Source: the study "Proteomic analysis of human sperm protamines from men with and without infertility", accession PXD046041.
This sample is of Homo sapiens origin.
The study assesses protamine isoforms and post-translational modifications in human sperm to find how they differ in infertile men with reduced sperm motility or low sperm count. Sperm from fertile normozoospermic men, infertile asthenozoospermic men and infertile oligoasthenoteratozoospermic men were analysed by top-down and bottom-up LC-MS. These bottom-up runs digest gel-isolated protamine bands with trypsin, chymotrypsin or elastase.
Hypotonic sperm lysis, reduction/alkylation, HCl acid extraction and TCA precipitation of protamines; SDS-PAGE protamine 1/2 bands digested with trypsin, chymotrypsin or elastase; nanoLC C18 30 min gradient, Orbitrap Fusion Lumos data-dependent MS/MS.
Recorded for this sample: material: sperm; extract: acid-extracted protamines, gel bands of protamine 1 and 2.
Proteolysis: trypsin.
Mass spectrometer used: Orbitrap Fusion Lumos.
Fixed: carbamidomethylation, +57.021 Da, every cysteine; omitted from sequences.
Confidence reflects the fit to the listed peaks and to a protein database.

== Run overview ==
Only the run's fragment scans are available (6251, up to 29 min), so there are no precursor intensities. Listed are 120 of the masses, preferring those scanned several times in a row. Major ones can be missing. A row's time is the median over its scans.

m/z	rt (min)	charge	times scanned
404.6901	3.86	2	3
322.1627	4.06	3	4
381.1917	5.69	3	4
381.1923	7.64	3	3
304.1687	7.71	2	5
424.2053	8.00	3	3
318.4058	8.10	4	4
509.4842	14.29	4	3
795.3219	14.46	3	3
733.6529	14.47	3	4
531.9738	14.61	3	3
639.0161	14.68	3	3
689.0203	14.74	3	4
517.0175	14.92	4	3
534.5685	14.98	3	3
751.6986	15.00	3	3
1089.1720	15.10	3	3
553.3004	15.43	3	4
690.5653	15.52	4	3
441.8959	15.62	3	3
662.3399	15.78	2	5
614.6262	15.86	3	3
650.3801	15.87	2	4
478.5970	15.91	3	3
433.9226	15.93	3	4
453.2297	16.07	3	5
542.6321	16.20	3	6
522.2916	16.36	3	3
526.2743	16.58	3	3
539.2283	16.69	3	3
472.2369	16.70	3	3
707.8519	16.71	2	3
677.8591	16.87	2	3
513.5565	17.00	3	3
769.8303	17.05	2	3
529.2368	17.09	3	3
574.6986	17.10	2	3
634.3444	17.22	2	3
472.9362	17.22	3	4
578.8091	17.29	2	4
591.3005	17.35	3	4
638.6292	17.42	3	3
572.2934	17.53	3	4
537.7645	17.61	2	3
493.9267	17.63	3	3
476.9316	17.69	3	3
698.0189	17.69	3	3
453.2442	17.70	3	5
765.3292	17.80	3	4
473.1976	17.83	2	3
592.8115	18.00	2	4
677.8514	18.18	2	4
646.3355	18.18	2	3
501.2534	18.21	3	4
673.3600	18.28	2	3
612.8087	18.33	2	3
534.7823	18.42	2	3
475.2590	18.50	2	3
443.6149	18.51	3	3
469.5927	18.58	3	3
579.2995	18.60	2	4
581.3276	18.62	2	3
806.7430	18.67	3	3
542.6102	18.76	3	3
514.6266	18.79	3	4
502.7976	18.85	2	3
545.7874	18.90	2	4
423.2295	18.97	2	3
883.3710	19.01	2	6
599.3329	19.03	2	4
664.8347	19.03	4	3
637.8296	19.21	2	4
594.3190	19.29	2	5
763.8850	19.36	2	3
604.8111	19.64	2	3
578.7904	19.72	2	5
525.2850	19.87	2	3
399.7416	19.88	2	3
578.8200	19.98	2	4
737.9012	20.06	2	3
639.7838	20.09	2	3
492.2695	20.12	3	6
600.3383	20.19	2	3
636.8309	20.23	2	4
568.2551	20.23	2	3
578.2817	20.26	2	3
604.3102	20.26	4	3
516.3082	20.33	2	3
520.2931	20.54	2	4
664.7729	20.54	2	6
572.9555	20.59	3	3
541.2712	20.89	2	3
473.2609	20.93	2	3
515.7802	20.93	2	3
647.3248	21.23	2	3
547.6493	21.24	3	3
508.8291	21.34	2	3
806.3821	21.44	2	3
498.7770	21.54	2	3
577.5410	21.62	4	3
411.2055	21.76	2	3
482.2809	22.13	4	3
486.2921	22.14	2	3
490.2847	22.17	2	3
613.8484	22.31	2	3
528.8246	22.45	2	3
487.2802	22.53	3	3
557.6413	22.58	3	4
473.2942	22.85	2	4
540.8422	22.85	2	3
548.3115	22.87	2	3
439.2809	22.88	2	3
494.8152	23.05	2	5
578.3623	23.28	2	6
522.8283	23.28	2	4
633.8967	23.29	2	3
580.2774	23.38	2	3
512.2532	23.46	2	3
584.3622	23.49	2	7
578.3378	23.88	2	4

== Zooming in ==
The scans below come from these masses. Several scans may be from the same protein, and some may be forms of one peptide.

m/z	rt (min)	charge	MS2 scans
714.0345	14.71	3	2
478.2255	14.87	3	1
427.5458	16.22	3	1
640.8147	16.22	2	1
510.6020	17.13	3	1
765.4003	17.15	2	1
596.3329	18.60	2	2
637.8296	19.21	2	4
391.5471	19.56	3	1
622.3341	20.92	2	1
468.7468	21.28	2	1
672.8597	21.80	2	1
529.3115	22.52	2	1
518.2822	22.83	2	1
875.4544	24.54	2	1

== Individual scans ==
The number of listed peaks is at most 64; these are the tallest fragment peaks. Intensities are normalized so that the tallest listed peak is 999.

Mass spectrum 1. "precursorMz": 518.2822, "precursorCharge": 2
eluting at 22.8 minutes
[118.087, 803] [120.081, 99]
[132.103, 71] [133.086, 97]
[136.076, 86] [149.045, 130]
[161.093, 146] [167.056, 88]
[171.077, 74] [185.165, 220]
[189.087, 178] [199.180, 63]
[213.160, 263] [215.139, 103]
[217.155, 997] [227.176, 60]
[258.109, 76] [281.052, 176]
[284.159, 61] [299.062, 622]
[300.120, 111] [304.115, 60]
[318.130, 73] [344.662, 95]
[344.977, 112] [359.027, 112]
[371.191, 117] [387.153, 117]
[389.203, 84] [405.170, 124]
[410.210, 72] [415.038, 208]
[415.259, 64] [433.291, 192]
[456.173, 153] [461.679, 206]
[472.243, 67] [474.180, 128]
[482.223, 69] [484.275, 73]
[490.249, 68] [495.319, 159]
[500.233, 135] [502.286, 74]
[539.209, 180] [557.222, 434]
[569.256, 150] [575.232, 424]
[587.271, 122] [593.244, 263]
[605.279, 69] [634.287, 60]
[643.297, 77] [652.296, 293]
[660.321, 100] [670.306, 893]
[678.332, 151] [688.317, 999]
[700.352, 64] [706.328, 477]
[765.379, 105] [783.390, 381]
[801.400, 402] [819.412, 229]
Fragment matches: 118.087 y1 +V, 217.155 y2 +V, 189.087 b2 +TS, 318.130 b3 +E, 593.244 b6 +SST, 706.328 b7 +I, 819.412 b8 +L, 171.077 b2-18, 300.120 b3-18, 387.153 b4-18, 474.180 b5-18, 575.232 b6-18, 688.317 b7-18, 801.400 b8-18, 161.093 a2, 678.332 a7, 185.165 internal-LV-28, 199.180 internal-IL-28, 213.160 internal-LV, 215.139 internal-TI, 227.176 internal-IL, 304.115 internal-SES, 389.203 internal-SSTI, 415.259 internal-STIL
Plausible peptides:
- TSESSTILVV: 0.99

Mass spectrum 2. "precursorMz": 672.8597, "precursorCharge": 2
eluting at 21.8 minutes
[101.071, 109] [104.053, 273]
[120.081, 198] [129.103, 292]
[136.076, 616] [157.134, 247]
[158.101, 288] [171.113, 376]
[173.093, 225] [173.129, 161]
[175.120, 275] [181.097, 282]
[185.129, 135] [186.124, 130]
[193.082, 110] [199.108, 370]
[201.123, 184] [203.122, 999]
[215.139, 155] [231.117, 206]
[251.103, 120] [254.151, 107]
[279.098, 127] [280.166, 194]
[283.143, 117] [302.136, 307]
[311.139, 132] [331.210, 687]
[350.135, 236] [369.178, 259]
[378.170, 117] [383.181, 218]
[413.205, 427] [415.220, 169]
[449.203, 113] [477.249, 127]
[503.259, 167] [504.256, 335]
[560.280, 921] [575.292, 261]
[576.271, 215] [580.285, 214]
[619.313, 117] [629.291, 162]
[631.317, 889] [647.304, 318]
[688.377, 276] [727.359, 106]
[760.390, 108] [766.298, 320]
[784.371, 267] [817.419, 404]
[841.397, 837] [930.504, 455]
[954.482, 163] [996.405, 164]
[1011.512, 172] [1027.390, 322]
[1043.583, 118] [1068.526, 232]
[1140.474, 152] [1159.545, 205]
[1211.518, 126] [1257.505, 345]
Fragment matches: 175.120 y1 +R, 504.256 y5, 575.292 y6 +A, 688.377 y7 +L, 817.419 y8 +E, 930.504 y9 +L, 1043.583 y10 +I, 173.093 b2 +TA, 302.136 b3 +E, 415.220 b4 +I
Plausible peptides:
- TAEILELAGNASR: 0.99

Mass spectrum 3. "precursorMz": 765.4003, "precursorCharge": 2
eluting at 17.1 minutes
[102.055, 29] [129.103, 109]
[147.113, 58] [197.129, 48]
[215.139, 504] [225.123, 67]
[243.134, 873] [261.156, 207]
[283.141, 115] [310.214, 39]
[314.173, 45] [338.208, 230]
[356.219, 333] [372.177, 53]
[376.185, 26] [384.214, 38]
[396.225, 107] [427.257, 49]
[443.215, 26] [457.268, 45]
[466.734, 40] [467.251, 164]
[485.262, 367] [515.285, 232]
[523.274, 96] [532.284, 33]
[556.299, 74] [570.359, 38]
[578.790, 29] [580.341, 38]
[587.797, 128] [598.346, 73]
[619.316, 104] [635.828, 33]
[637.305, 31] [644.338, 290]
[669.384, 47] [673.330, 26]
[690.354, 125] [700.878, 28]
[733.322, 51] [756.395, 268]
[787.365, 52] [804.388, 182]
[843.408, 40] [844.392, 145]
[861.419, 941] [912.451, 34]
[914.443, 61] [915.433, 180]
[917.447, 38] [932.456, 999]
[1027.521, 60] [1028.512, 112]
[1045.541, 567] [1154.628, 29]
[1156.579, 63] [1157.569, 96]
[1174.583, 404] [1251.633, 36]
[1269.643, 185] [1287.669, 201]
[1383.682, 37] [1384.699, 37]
Fragment matches: 147.113 y1 +K, 261.156 y2 +N, 376.185 y3 +D, 532.284 y4 +R, 619.316 y5 +S, 690.354 y6 +A, 861.419 y8 +GN, 932.456 y9 +A, 466.734 y9^2, 1045.541 y10 +L, 523.274 y10^2, 1174.583 y11 +E, 587.797 y11^2, 1287.669 y12 +L, 644.338 y12^2, 700.878 y13^2 +I, 243.134 b2 +EI, 356.219 b3 +L, 485.262 b4 +E, 598.346 b5 +L, 669.384 b6 +A, 1154.628 b11, 1269.643 b12 +D, 1383.682 b13 +N, 129.103 y1-18, 673.330 y6-17, 787.365 y7-17, 843.408 y8-18, 844.392 y8-17, 914.443 y9-18, 915.433 y9-17, 1027.521 y10-18, 1028.512 y10-17, 1156.579 y11-18, 578.790 y11-18^2, 635.828 y12-17^2, 225.123 b2-18, 338.208 b3-18, 467.251 b4-18, 580.341 b5-18, 1251.633 b12-18, 102.055 a1, 215.139 a2, 457.268 a4, 756.395 prec-18^2, 314.173 internal-ELA, 427.257 internal-LELA
Plausible peptides:
- EILELAGNASRDNK: 0.99

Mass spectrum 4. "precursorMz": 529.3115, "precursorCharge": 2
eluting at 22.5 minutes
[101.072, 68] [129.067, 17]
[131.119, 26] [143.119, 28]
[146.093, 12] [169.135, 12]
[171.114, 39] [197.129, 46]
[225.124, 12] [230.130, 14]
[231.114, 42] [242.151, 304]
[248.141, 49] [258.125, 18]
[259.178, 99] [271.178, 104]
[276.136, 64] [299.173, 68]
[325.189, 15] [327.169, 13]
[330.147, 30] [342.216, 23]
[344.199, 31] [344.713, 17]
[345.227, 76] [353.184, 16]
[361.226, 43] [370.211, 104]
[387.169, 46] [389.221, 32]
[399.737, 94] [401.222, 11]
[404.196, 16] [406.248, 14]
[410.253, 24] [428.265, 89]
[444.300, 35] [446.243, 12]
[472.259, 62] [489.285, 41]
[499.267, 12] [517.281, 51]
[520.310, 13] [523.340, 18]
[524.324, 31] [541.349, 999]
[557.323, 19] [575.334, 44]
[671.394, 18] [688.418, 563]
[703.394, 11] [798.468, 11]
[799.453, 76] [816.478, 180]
Fragment matches: 345.227 y3 +GRI, 444.300 y4 +V, 541.349 y5 +P, 271.178 y5^2, 688.418 y6 +F, 344.713 y6^2, 816.478 y7 +Q, 129.067 b2 +AG, 242.151 b3 +L, 370.211 b4 +Q, 517.281 b5 +F, 524.324 y5-17, 671.394 y6-17, 799.453 y7-17, 353.184 b4-17, 499.267 b5-18, 101.072 a2, 342.216 a4, 489.285 a5, 520.310 prec-18^2, 143.119 internal-GL-28, 169.135 internal-PV-28, 171.114 internal-GL, 197.129 internal-PV, 248.141 internal-QF-28, 276.136 internal-QF, 299.173 internal-GLQ, 344.199 internal-FPV, 389.221 internal-LQF, 401.222 internal-FPVG, 410.253 internal-PVGR, 446.243 internal-GLQF, 472.259 internal-QFPV
Plausible peptides:
- AGLQFPVGRI: 0.99

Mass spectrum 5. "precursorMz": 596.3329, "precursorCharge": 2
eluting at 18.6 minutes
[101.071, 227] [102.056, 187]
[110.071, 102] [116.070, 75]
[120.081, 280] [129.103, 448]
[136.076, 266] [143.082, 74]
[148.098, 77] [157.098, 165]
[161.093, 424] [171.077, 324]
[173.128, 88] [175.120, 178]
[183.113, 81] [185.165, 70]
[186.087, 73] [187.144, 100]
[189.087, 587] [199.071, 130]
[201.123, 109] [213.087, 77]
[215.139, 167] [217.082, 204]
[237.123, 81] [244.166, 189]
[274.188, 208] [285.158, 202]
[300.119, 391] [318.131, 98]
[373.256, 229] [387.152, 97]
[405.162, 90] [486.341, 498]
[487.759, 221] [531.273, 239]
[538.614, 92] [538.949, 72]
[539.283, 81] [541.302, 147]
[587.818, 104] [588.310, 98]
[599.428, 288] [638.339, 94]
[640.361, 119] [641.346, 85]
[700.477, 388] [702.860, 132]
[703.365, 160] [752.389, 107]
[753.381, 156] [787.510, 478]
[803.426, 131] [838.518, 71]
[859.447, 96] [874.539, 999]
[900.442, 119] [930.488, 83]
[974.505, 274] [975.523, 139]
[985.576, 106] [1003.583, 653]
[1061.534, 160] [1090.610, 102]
Relative to scan 1, this peptide measures about 156.10 Da heavier. Recurring here: that scan's b2 and b3. Moved by the same mass: that scan's y1 to 274.188 (y2 here), y2 to 373.256 (y3 here).
Fragment matches: 175.120 y1 +R, 274.188 y2 +V, 373.256 y3 +V, 486.341 y4 +L, 599.428 y5 +I, 700.477 y6 +T, 787.510 y7 +S, 874.539 y8 +S, 1003.583 y9 +E, 1090.610 y10 +S, 189.087 b2 +TS, 318.131 b3 +E, 405.162 b4 +S, 985.576 y9-18, 171.077 b2-18, 300.119 b3-18, 387.152 b4-18, 161.093 a2, 587.818 prec-17^2, 187.144 internal-TI-28, 199.071 internal-SE-18, 215.139 internal-TI, 217.082 internal-SE, 102.056 immonium E
Plausible peptides:
- TSESSTILVVR: 0.99

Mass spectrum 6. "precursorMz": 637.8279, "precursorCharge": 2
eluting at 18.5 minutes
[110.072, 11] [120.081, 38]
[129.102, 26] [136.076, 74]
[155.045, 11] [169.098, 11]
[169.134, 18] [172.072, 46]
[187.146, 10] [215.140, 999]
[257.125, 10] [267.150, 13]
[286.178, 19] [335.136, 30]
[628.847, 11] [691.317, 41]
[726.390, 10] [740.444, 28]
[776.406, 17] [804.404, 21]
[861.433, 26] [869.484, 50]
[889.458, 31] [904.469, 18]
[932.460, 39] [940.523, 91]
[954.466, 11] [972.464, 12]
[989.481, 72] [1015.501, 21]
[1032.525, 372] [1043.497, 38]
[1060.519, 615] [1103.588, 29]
Fragment matches: 215.140 y2 +PV, 286.178 y3 +A, 740.444 y8, 869.484 y9 +E, 940.523 y10 +A, 1103.588 y11 +Y, 172.072 b2 +GN, 335.136 b3 +Y, 691.317 b6 +AER, 804.404 b7 +I, 932.460 b9 +GA, 989.481 b10 +G, 1060.519 b11 +A, 155.045 b2-17, 972.464 b10-17, 1043.497 b11-17, 776.406 a7, 904.469 a9, 1032.525 a11, 169.098 internal-AP, 257.125 internal-GAGA, 136.076 immonium Y
Plausible peptides:
- GNYAERIGAGAPV: 0.99

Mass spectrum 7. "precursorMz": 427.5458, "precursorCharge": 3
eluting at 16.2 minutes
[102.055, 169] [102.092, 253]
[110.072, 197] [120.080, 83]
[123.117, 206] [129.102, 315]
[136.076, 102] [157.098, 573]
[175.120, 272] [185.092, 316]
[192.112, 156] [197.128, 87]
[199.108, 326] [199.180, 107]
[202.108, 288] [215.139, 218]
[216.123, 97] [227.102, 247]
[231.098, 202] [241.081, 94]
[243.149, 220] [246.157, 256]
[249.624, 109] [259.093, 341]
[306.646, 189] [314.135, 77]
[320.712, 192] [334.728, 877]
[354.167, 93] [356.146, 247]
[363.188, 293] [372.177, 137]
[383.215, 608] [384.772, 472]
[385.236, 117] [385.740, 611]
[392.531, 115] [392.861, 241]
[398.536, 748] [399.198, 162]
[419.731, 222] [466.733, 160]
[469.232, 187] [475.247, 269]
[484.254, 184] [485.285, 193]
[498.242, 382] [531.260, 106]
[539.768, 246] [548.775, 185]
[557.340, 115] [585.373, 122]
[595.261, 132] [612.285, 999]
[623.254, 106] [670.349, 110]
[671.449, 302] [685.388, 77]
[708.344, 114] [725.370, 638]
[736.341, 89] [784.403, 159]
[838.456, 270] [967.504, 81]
Fragment matches: 175.120 y1 +R, 246.157 y2 +A, 383.215 y3 +H, 192.112 y3^2, 498.242 y4 +D, 249.624 y4^2, 612.285 y5 +N, 306.646 y5^2, 725.370 y6 +L, 363.188 y6^2, 838.456 y7 +L, 419.731 y7^2, 967.504 y8 +E, 484.254 y8^2, 548.775 y9^2 +E, 398.536 y10^3 +P, 185.092 b2 +SP, 314.135 b3 +E, 595.261 y5-17, 708.344 y6-17, 475.247 y8-18^2, 539.768 y9-18^2, 157.098 a2, 199.108 internal-PE-28, 227.102 internal-PE, 231.098 internal-EE-28, 241.081 internal-EE-18, 259.093 internal-EE, 354.167 internal-EEL-18, 356.146 internal-PEE, 372.177 internal-EEL, 469.232 internal-PEEL, 102.055 immonium E, 110.072 immonium H
Plausible peptides:
- SPEELLNDHAR: 0.99

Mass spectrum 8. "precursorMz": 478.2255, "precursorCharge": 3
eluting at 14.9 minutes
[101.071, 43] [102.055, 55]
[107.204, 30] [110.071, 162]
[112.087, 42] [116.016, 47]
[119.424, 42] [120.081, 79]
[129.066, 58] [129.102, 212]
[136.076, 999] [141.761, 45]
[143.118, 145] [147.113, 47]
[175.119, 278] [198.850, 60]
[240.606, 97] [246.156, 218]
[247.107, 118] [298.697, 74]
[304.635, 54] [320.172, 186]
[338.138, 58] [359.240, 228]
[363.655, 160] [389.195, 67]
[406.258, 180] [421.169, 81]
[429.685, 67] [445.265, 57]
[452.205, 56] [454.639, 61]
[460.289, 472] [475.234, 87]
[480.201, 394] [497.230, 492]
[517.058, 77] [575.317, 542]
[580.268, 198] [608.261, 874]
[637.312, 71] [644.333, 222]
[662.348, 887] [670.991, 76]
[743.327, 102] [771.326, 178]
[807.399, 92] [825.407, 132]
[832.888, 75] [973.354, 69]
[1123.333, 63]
Fragment matches: 175.119 y1 +R, 246.156 y2 +A, 359.240 y3 +L, 460.289 y4 +T, 575.317 y5 +D, 662.348 y6 +S, 825.407 y7 +Y, 320.172 b2 +RY, 480.201 b3 +C, 240.606 b3^2, 608.261 b4 +Q, 304.635 b4^2, 771.326 b5 +Y, 429.685 b6^2 +S, 644.333 y6-18, 807.399 y7-18, 421.169 b6-17^2, 452.205 a3, 580.268 a4, 743.327 a5, 101.071 immonium Q, 112.087 immonium R-17, 136.076 immonium Y
Plausible peptides:
- RYCQYSDTLAR: 0.99

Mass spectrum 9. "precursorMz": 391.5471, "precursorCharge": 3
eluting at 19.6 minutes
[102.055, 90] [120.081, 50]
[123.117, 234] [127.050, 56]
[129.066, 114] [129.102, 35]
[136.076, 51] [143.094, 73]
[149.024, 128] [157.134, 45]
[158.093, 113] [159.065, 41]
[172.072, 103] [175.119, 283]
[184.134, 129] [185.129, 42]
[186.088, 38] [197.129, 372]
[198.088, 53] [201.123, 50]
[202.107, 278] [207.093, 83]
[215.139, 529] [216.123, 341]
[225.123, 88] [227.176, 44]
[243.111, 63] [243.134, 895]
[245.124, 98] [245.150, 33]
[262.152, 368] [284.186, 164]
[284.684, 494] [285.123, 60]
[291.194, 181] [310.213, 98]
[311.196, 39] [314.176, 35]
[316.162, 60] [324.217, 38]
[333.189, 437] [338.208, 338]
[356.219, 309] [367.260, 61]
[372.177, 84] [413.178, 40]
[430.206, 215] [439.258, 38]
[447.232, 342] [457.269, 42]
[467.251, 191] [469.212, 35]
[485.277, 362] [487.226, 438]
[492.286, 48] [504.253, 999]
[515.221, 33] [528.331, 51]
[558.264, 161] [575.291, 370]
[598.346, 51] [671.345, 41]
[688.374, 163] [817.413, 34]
Against scan 2, this peptide measures about 172.09 Da lighter. Shared peaks include that scan's y1, y5, y6, y7 and y8. Moved by the same mass: scan 2's b4 to 243.134 (b2 here).
Fragment matches: 175.119 y1 +R, 262.152 y2 +S, 333.189 y3 +A, 447.232 y4 +N, 504.253 y5 +G, 575.291 y6 +A, 688.374 y7 +L, 817.413 y8 +E, 243.134 b2 +EI, 356.219 b3 +L, 598.346 b5 +EL, 158.093 y1-17, 245.124 y2-17, 316.162 y3-17, 430.206 y4-17, 487.226 y5-17, 558.264 y6-17, 671.345 y7-17, 225.123 b2-18, 338.208 b3-18, 467.251 b4-18, 102.055 a1, 215.139 a2, 129.066 internal-AG, 157.134 internal-LA-28, 172.072 internal-GN, 185.129 internal-LA, 186.088 internal-NA, 227.176 internal-IL, 243.111 internal-AGN
Plausible peptides:
- EILELAGNASR: 0.99

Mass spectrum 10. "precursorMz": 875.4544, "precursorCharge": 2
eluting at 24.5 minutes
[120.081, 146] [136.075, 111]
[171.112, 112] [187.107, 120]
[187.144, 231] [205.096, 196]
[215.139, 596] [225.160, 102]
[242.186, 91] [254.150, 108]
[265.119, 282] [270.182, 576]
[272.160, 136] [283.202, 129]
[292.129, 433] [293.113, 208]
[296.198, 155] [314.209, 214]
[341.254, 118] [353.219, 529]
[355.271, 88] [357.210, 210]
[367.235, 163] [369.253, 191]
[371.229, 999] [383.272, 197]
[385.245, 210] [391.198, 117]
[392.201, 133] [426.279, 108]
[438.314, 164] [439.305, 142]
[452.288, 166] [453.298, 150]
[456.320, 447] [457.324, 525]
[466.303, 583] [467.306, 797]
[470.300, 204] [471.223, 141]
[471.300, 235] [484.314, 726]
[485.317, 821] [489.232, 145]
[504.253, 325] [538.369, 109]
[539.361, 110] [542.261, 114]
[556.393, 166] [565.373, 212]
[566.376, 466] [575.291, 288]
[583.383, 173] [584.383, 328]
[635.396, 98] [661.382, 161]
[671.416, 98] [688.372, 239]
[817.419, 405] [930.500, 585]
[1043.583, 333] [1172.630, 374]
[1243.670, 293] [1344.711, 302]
Against scan 2, the neutral mass is about 405.19 Da heavier. Recurring here: scan 2's y5, y6, y7, y8, y9 and y10.
Fragment matches: 504.253 y5, 575.291 y6 +A, 688.372 y7 +L, 817.419 y8 +E, 930.500 y9 +L, 1043.583 y10 +I, 1172.630 y11 +E, 1243.670 y12 +A, 1344.711 y13 +T, 293.113 b2 +EY, 489.232 b4-18, 265.119 a2, 136.075 immonium Y
Plausible peptides:
- EYLTAEILELAGNASR: 0.99

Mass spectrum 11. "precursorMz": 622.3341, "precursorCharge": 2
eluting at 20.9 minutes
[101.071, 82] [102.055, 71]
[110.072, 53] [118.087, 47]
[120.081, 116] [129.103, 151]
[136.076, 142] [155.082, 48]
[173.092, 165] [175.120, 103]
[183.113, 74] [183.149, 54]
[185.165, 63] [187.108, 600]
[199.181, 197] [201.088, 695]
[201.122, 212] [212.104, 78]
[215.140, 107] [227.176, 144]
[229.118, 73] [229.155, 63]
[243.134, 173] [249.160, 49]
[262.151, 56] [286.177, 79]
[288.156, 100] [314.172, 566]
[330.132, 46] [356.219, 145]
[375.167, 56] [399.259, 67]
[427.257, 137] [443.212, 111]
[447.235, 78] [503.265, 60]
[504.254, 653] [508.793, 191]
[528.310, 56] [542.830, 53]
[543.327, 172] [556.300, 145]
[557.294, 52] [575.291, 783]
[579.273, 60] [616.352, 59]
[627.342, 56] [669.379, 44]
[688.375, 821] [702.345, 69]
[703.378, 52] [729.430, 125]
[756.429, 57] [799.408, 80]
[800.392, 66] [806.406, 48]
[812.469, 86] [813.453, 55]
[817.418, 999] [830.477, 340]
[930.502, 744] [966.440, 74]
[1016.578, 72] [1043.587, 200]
Relative to scan 9, the neutral mass is about 71.03 Da heavier. Shared peaks include that scan's y1, y2, y4, y5, y6, y7 and y8. Shifted by that mass: that scan's b2 to 314.172 (b3 here), b3 to 427.257 (b4 here), b5 to 669.379 (b6 here).
Fragment matches: 175.120 y1 +R, 262.151 y2 +S, 447.235 y4 +NA, 504.254 y5 +G, 575.291 y6 +A, 688.375 y7 +L, 817.418 y8 +E, 930.502 y9 +L, 1043.587 y10 +I, 201.088 b2 +AE, 314.172 b3 +I, 427.257 b4 +L, 556.300 b5 +E, 669.379 b6 +L, 799.408 y8-18, 800.392 y8-17, 173.092 a2, 286.177 a3, 399.259 a4, 199.181 internal-IL-28, 215.140 internal-EI-28, 227.176 internal-IL, 243.134 internal-EI, 356.219 internal-EIL, 102.055 immonium E
Plausible peptides:
- AEILELAGNASR: 0.99

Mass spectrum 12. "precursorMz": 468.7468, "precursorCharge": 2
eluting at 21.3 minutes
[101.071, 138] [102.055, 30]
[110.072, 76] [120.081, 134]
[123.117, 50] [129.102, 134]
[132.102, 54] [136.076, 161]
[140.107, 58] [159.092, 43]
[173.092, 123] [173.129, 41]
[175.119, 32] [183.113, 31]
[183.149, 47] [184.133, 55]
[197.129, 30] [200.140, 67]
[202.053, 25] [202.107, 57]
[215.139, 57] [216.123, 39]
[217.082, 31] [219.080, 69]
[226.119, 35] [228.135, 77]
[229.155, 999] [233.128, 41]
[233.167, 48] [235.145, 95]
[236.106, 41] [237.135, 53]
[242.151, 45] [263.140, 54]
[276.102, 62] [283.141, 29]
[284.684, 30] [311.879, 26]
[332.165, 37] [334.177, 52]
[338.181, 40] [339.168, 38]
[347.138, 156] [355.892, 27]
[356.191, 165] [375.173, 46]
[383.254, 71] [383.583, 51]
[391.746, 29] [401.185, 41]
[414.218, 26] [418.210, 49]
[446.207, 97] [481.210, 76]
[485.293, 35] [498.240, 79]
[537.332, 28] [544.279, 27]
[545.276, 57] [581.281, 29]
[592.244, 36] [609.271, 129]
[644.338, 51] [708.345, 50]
Fragment matches: 132.102 y1 +I, 229.155 y2 +P, 263.140 b2 +YV, 334.177 b3 +A, 481.210 b4 +M[+15.9949], 609.271 b5 +Q, 708.345 b6 +V, 545.276 b5-64, 592.244 b5-17, 644.338 b6-64, 235.145 a2, 347.138 internal-AM[+15.9949]Q, 375.173 internal-M[+15.9949]QV, 446.207 internal-VAM[+15.9949]Q, 101.071 immonium Q, 136.076 immonium Y
Plausible peptides:
- YVAM[+15.9949]QVPI: 0.99

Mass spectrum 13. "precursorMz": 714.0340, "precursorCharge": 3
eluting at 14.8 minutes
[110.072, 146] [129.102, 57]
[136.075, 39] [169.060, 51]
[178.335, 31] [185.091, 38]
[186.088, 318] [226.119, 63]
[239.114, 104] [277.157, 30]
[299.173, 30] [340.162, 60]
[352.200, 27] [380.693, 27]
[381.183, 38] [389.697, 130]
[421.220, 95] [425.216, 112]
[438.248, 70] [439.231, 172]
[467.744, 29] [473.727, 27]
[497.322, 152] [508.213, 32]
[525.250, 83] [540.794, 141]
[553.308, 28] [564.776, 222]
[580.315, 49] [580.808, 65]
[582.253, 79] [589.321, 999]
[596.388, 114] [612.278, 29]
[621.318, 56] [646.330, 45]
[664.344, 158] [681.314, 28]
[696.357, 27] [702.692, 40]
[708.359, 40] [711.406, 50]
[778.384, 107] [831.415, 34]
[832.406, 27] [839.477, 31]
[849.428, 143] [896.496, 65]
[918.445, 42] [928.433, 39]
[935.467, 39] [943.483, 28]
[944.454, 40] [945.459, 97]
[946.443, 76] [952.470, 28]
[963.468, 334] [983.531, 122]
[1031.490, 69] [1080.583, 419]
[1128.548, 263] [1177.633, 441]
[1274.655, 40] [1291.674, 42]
Fragment matches: 497.322 y4, 596.388 y5 +V, 711.406 y6 +D, 839.477 y7 +Q, 896.496 y8 +G, 983.531 y9 +S, 1080.583 y10 +P, 540.794 y10^2, 1177.633 y11 +P, 589.321 y11^2, 1291.674 y12 +N, 239.114 b2 +HT, 352.200 b3 +L, 439.231 b4 +S, 664.344 b6 +PQ, 778.384 b7 +N, 389.697 b7^2, 849.428 b8 +A, 425.216 b8^2, 963.468 b9 +N, 129.102 y1-18, 580.315 y11-18^2, 580.808 y11-17^2, 1274.655 y12-17, 421.220 b4-18, 380.693 b7-18^2, 381.183 b7-17^2, 831.415 b8-18, 832.406 b8-17, 945.459 b9-18, 946.443 b9-17, 473.727 b9-17^2, 935.467 a9, 708.359 prec-17^3, 185.091 internal-SP, 186.088 internal-NA, 226.119 internal-PQ, 340.162 internal-PQN, 582.253 internal-PPSGQD, 110.072 immonium H
Plausible peptides:
- HTLSPQNANPPSGQDVPRPK: 0.99

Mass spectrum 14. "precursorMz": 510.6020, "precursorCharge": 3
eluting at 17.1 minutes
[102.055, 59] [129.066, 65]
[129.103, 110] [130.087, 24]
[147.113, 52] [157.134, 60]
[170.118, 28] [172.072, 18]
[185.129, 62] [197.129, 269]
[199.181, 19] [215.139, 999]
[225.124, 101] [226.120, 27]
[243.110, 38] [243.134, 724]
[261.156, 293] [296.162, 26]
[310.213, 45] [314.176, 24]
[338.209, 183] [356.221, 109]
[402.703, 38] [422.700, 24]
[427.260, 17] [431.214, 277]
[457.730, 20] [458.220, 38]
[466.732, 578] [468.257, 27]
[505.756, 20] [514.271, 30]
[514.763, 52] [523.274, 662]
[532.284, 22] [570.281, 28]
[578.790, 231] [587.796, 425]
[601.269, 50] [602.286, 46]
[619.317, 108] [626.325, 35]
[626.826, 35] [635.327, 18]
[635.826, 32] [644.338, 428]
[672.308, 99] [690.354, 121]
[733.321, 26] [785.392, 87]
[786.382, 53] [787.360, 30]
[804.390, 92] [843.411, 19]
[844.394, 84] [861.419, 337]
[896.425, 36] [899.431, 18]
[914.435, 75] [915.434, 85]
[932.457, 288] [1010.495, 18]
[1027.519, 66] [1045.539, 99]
Same neutral mass as scan 3, in a different charge state and at about the same time. Recurring here: scan 3's y6, y8, y9, y9^2, y10, y10^2, y11^2 and y12^2.
Fragment matches: 147.113 y1 +K, 261.156 y2 +N, 532.284 y4 +RD, 619.317 y5 +S, 690.354 y6 +A, 804.390 y7 +N, 402.703 y7^2, 861.419 y8 +G, 431.214 y8^2, 932.457 y9 +A, 466.732 y9^2, 1045.539 y10 +L, 523.274 y10^2, 587.796 y11^2 +E, 644.338 y12^2 +L, 243.134 b2 +EI, 356.221 b3 +L, 635.327 b12^2, 129.103 y1-18, 130.087 y1-17, 514.271 y4-18, 602.286 y5-17, 786.382 y7-18, 843.411 y8-18, 844.394 y8-17, 422.700 y8-17^2, 915.434 y9-17, 457.730 y9-18^2, 458.220 y9-17^2, 514.763 y10-17^2, 578.790 y11-18^2, 635.826 y12-17^2, 225.124 b2-18, 338.209 b3-18, 626.325 b12-18^2, 102.055 a1, 215.139 a2, 129.066 internal-AG, 157.134 internal-LA-28, 172.072 internal-GN, 185.129 internal-LA, 243.110 internal-AGN, 626.826 b12-18^2 iso1
Plausible peptides:
- EILELAGNASRDNK: 0.99

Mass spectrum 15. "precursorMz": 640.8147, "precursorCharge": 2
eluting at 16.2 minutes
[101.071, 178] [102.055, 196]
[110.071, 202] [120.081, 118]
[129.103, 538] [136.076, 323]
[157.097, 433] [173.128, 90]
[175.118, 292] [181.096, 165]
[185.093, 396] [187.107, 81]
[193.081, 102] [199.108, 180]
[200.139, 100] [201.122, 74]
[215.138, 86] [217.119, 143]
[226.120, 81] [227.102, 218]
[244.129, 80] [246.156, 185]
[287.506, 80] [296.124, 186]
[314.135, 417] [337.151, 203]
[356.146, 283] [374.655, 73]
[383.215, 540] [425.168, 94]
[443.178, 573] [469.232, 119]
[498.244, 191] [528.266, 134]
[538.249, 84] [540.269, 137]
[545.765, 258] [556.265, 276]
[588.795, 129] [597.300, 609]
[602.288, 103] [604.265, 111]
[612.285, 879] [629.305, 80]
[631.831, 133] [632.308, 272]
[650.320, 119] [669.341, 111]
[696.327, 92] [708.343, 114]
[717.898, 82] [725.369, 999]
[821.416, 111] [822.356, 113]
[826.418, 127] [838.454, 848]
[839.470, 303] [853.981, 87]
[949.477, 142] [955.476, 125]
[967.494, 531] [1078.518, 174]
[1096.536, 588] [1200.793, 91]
The same neutral mass as scan 7, at another charge and at about the same time. Recurring here: scan 7's y1, y2, y3, y4, y5, y6, y7 and y8.
Fragment matches: 175.118 y1 +R, 246.156 y2 +A, 383.215 y3 +H, 498.244 y4 +D, 612.285 y5 +N, 725.369 y6 +L, 838.454 y7 +L, 967.494 y8 +E, 1096.536 y9 +E, 597.300 y10^2 +P, 185.093 b2 +SP, 314.135 b3 +E, 443.178 b4 +E, 556.265 b5 +L, 669.341 b6 +L, 708.343 y6-17, 949.477 y8-18, 296.124 b3-18, 425.168 b4-18, 538.249 b5-18, 157.097 a2, 528.266 a5, 632.308 prec-17^2, 199.108 internal-PE-28, 227.102 internal-PE, 356.146 internal-PEE, 469.232 internal-PEEL, 102.055 immonium E, 110.071 immonium H
Plausible peptides:
- SPEELLNDHAR: 0.99

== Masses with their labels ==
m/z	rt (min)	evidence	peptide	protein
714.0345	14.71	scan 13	HTLSPQNANPPSGQDVPRPK	CABYR
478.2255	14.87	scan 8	RYCQYSDTLAR	LYZL4
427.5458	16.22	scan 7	SPEELLNDHAR	SPANXB1 (or a close relative)
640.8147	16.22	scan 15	SPEELLNDHAR	SPANXB1 (or a close relative)
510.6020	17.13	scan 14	EILELAGNASRDNK	H2AC1
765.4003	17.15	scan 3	EILELAGNASRDNK	H2AC1
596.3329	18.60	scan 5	TSESSTILVVR	SPANXB1 (or a close relative)
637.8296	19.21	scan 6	GNYAERIGAGAPV	H2AC1
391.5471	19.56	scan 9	EILELAGNASR	H2AC1
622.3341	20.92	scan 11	AEILELAGNASR	H2AC1
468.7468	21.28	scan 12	YVAM[+15.9949]QVPI	CABYR
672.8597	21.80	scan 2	TAEILELAGNASR	H2AC1
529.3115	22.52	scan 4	AGLQFPVGRI	H2AC1 (or a close relative)
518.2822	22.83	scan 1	TSESSTILVV	SPANXB1 (or a close relative)
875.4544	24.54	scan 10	EYLTAEILELAGNASR	H2AC1

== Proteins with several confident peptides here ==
- Scans 1, 5, 7 and 15: 3 peptides of Sperm protein associated with the nucleus on the X chromosome B1 (SPANXB1, Q9NS25). These scans cover residues 50-60 and 69-79 of its 103 residues. Each could also come from a close relative.
- Scans 2, 3, 4, 6, 9, 10, 11 and 14: 7 peptides of Histone H2A type 1-A (H2AC1, Q96QV6). These scans cover residues 22-31, 38-50 and 57-75 of its 131 residues. 1 of the peptides could also come from a close relative.
- Scans 12 and 13: 2 peptides of Isoform 3 of Calcium-binding tyrosine phosphorylation-regulated protein (CABYR, O75952-3). These scans cover residues 290-297 and 308-327 of its 379 residues.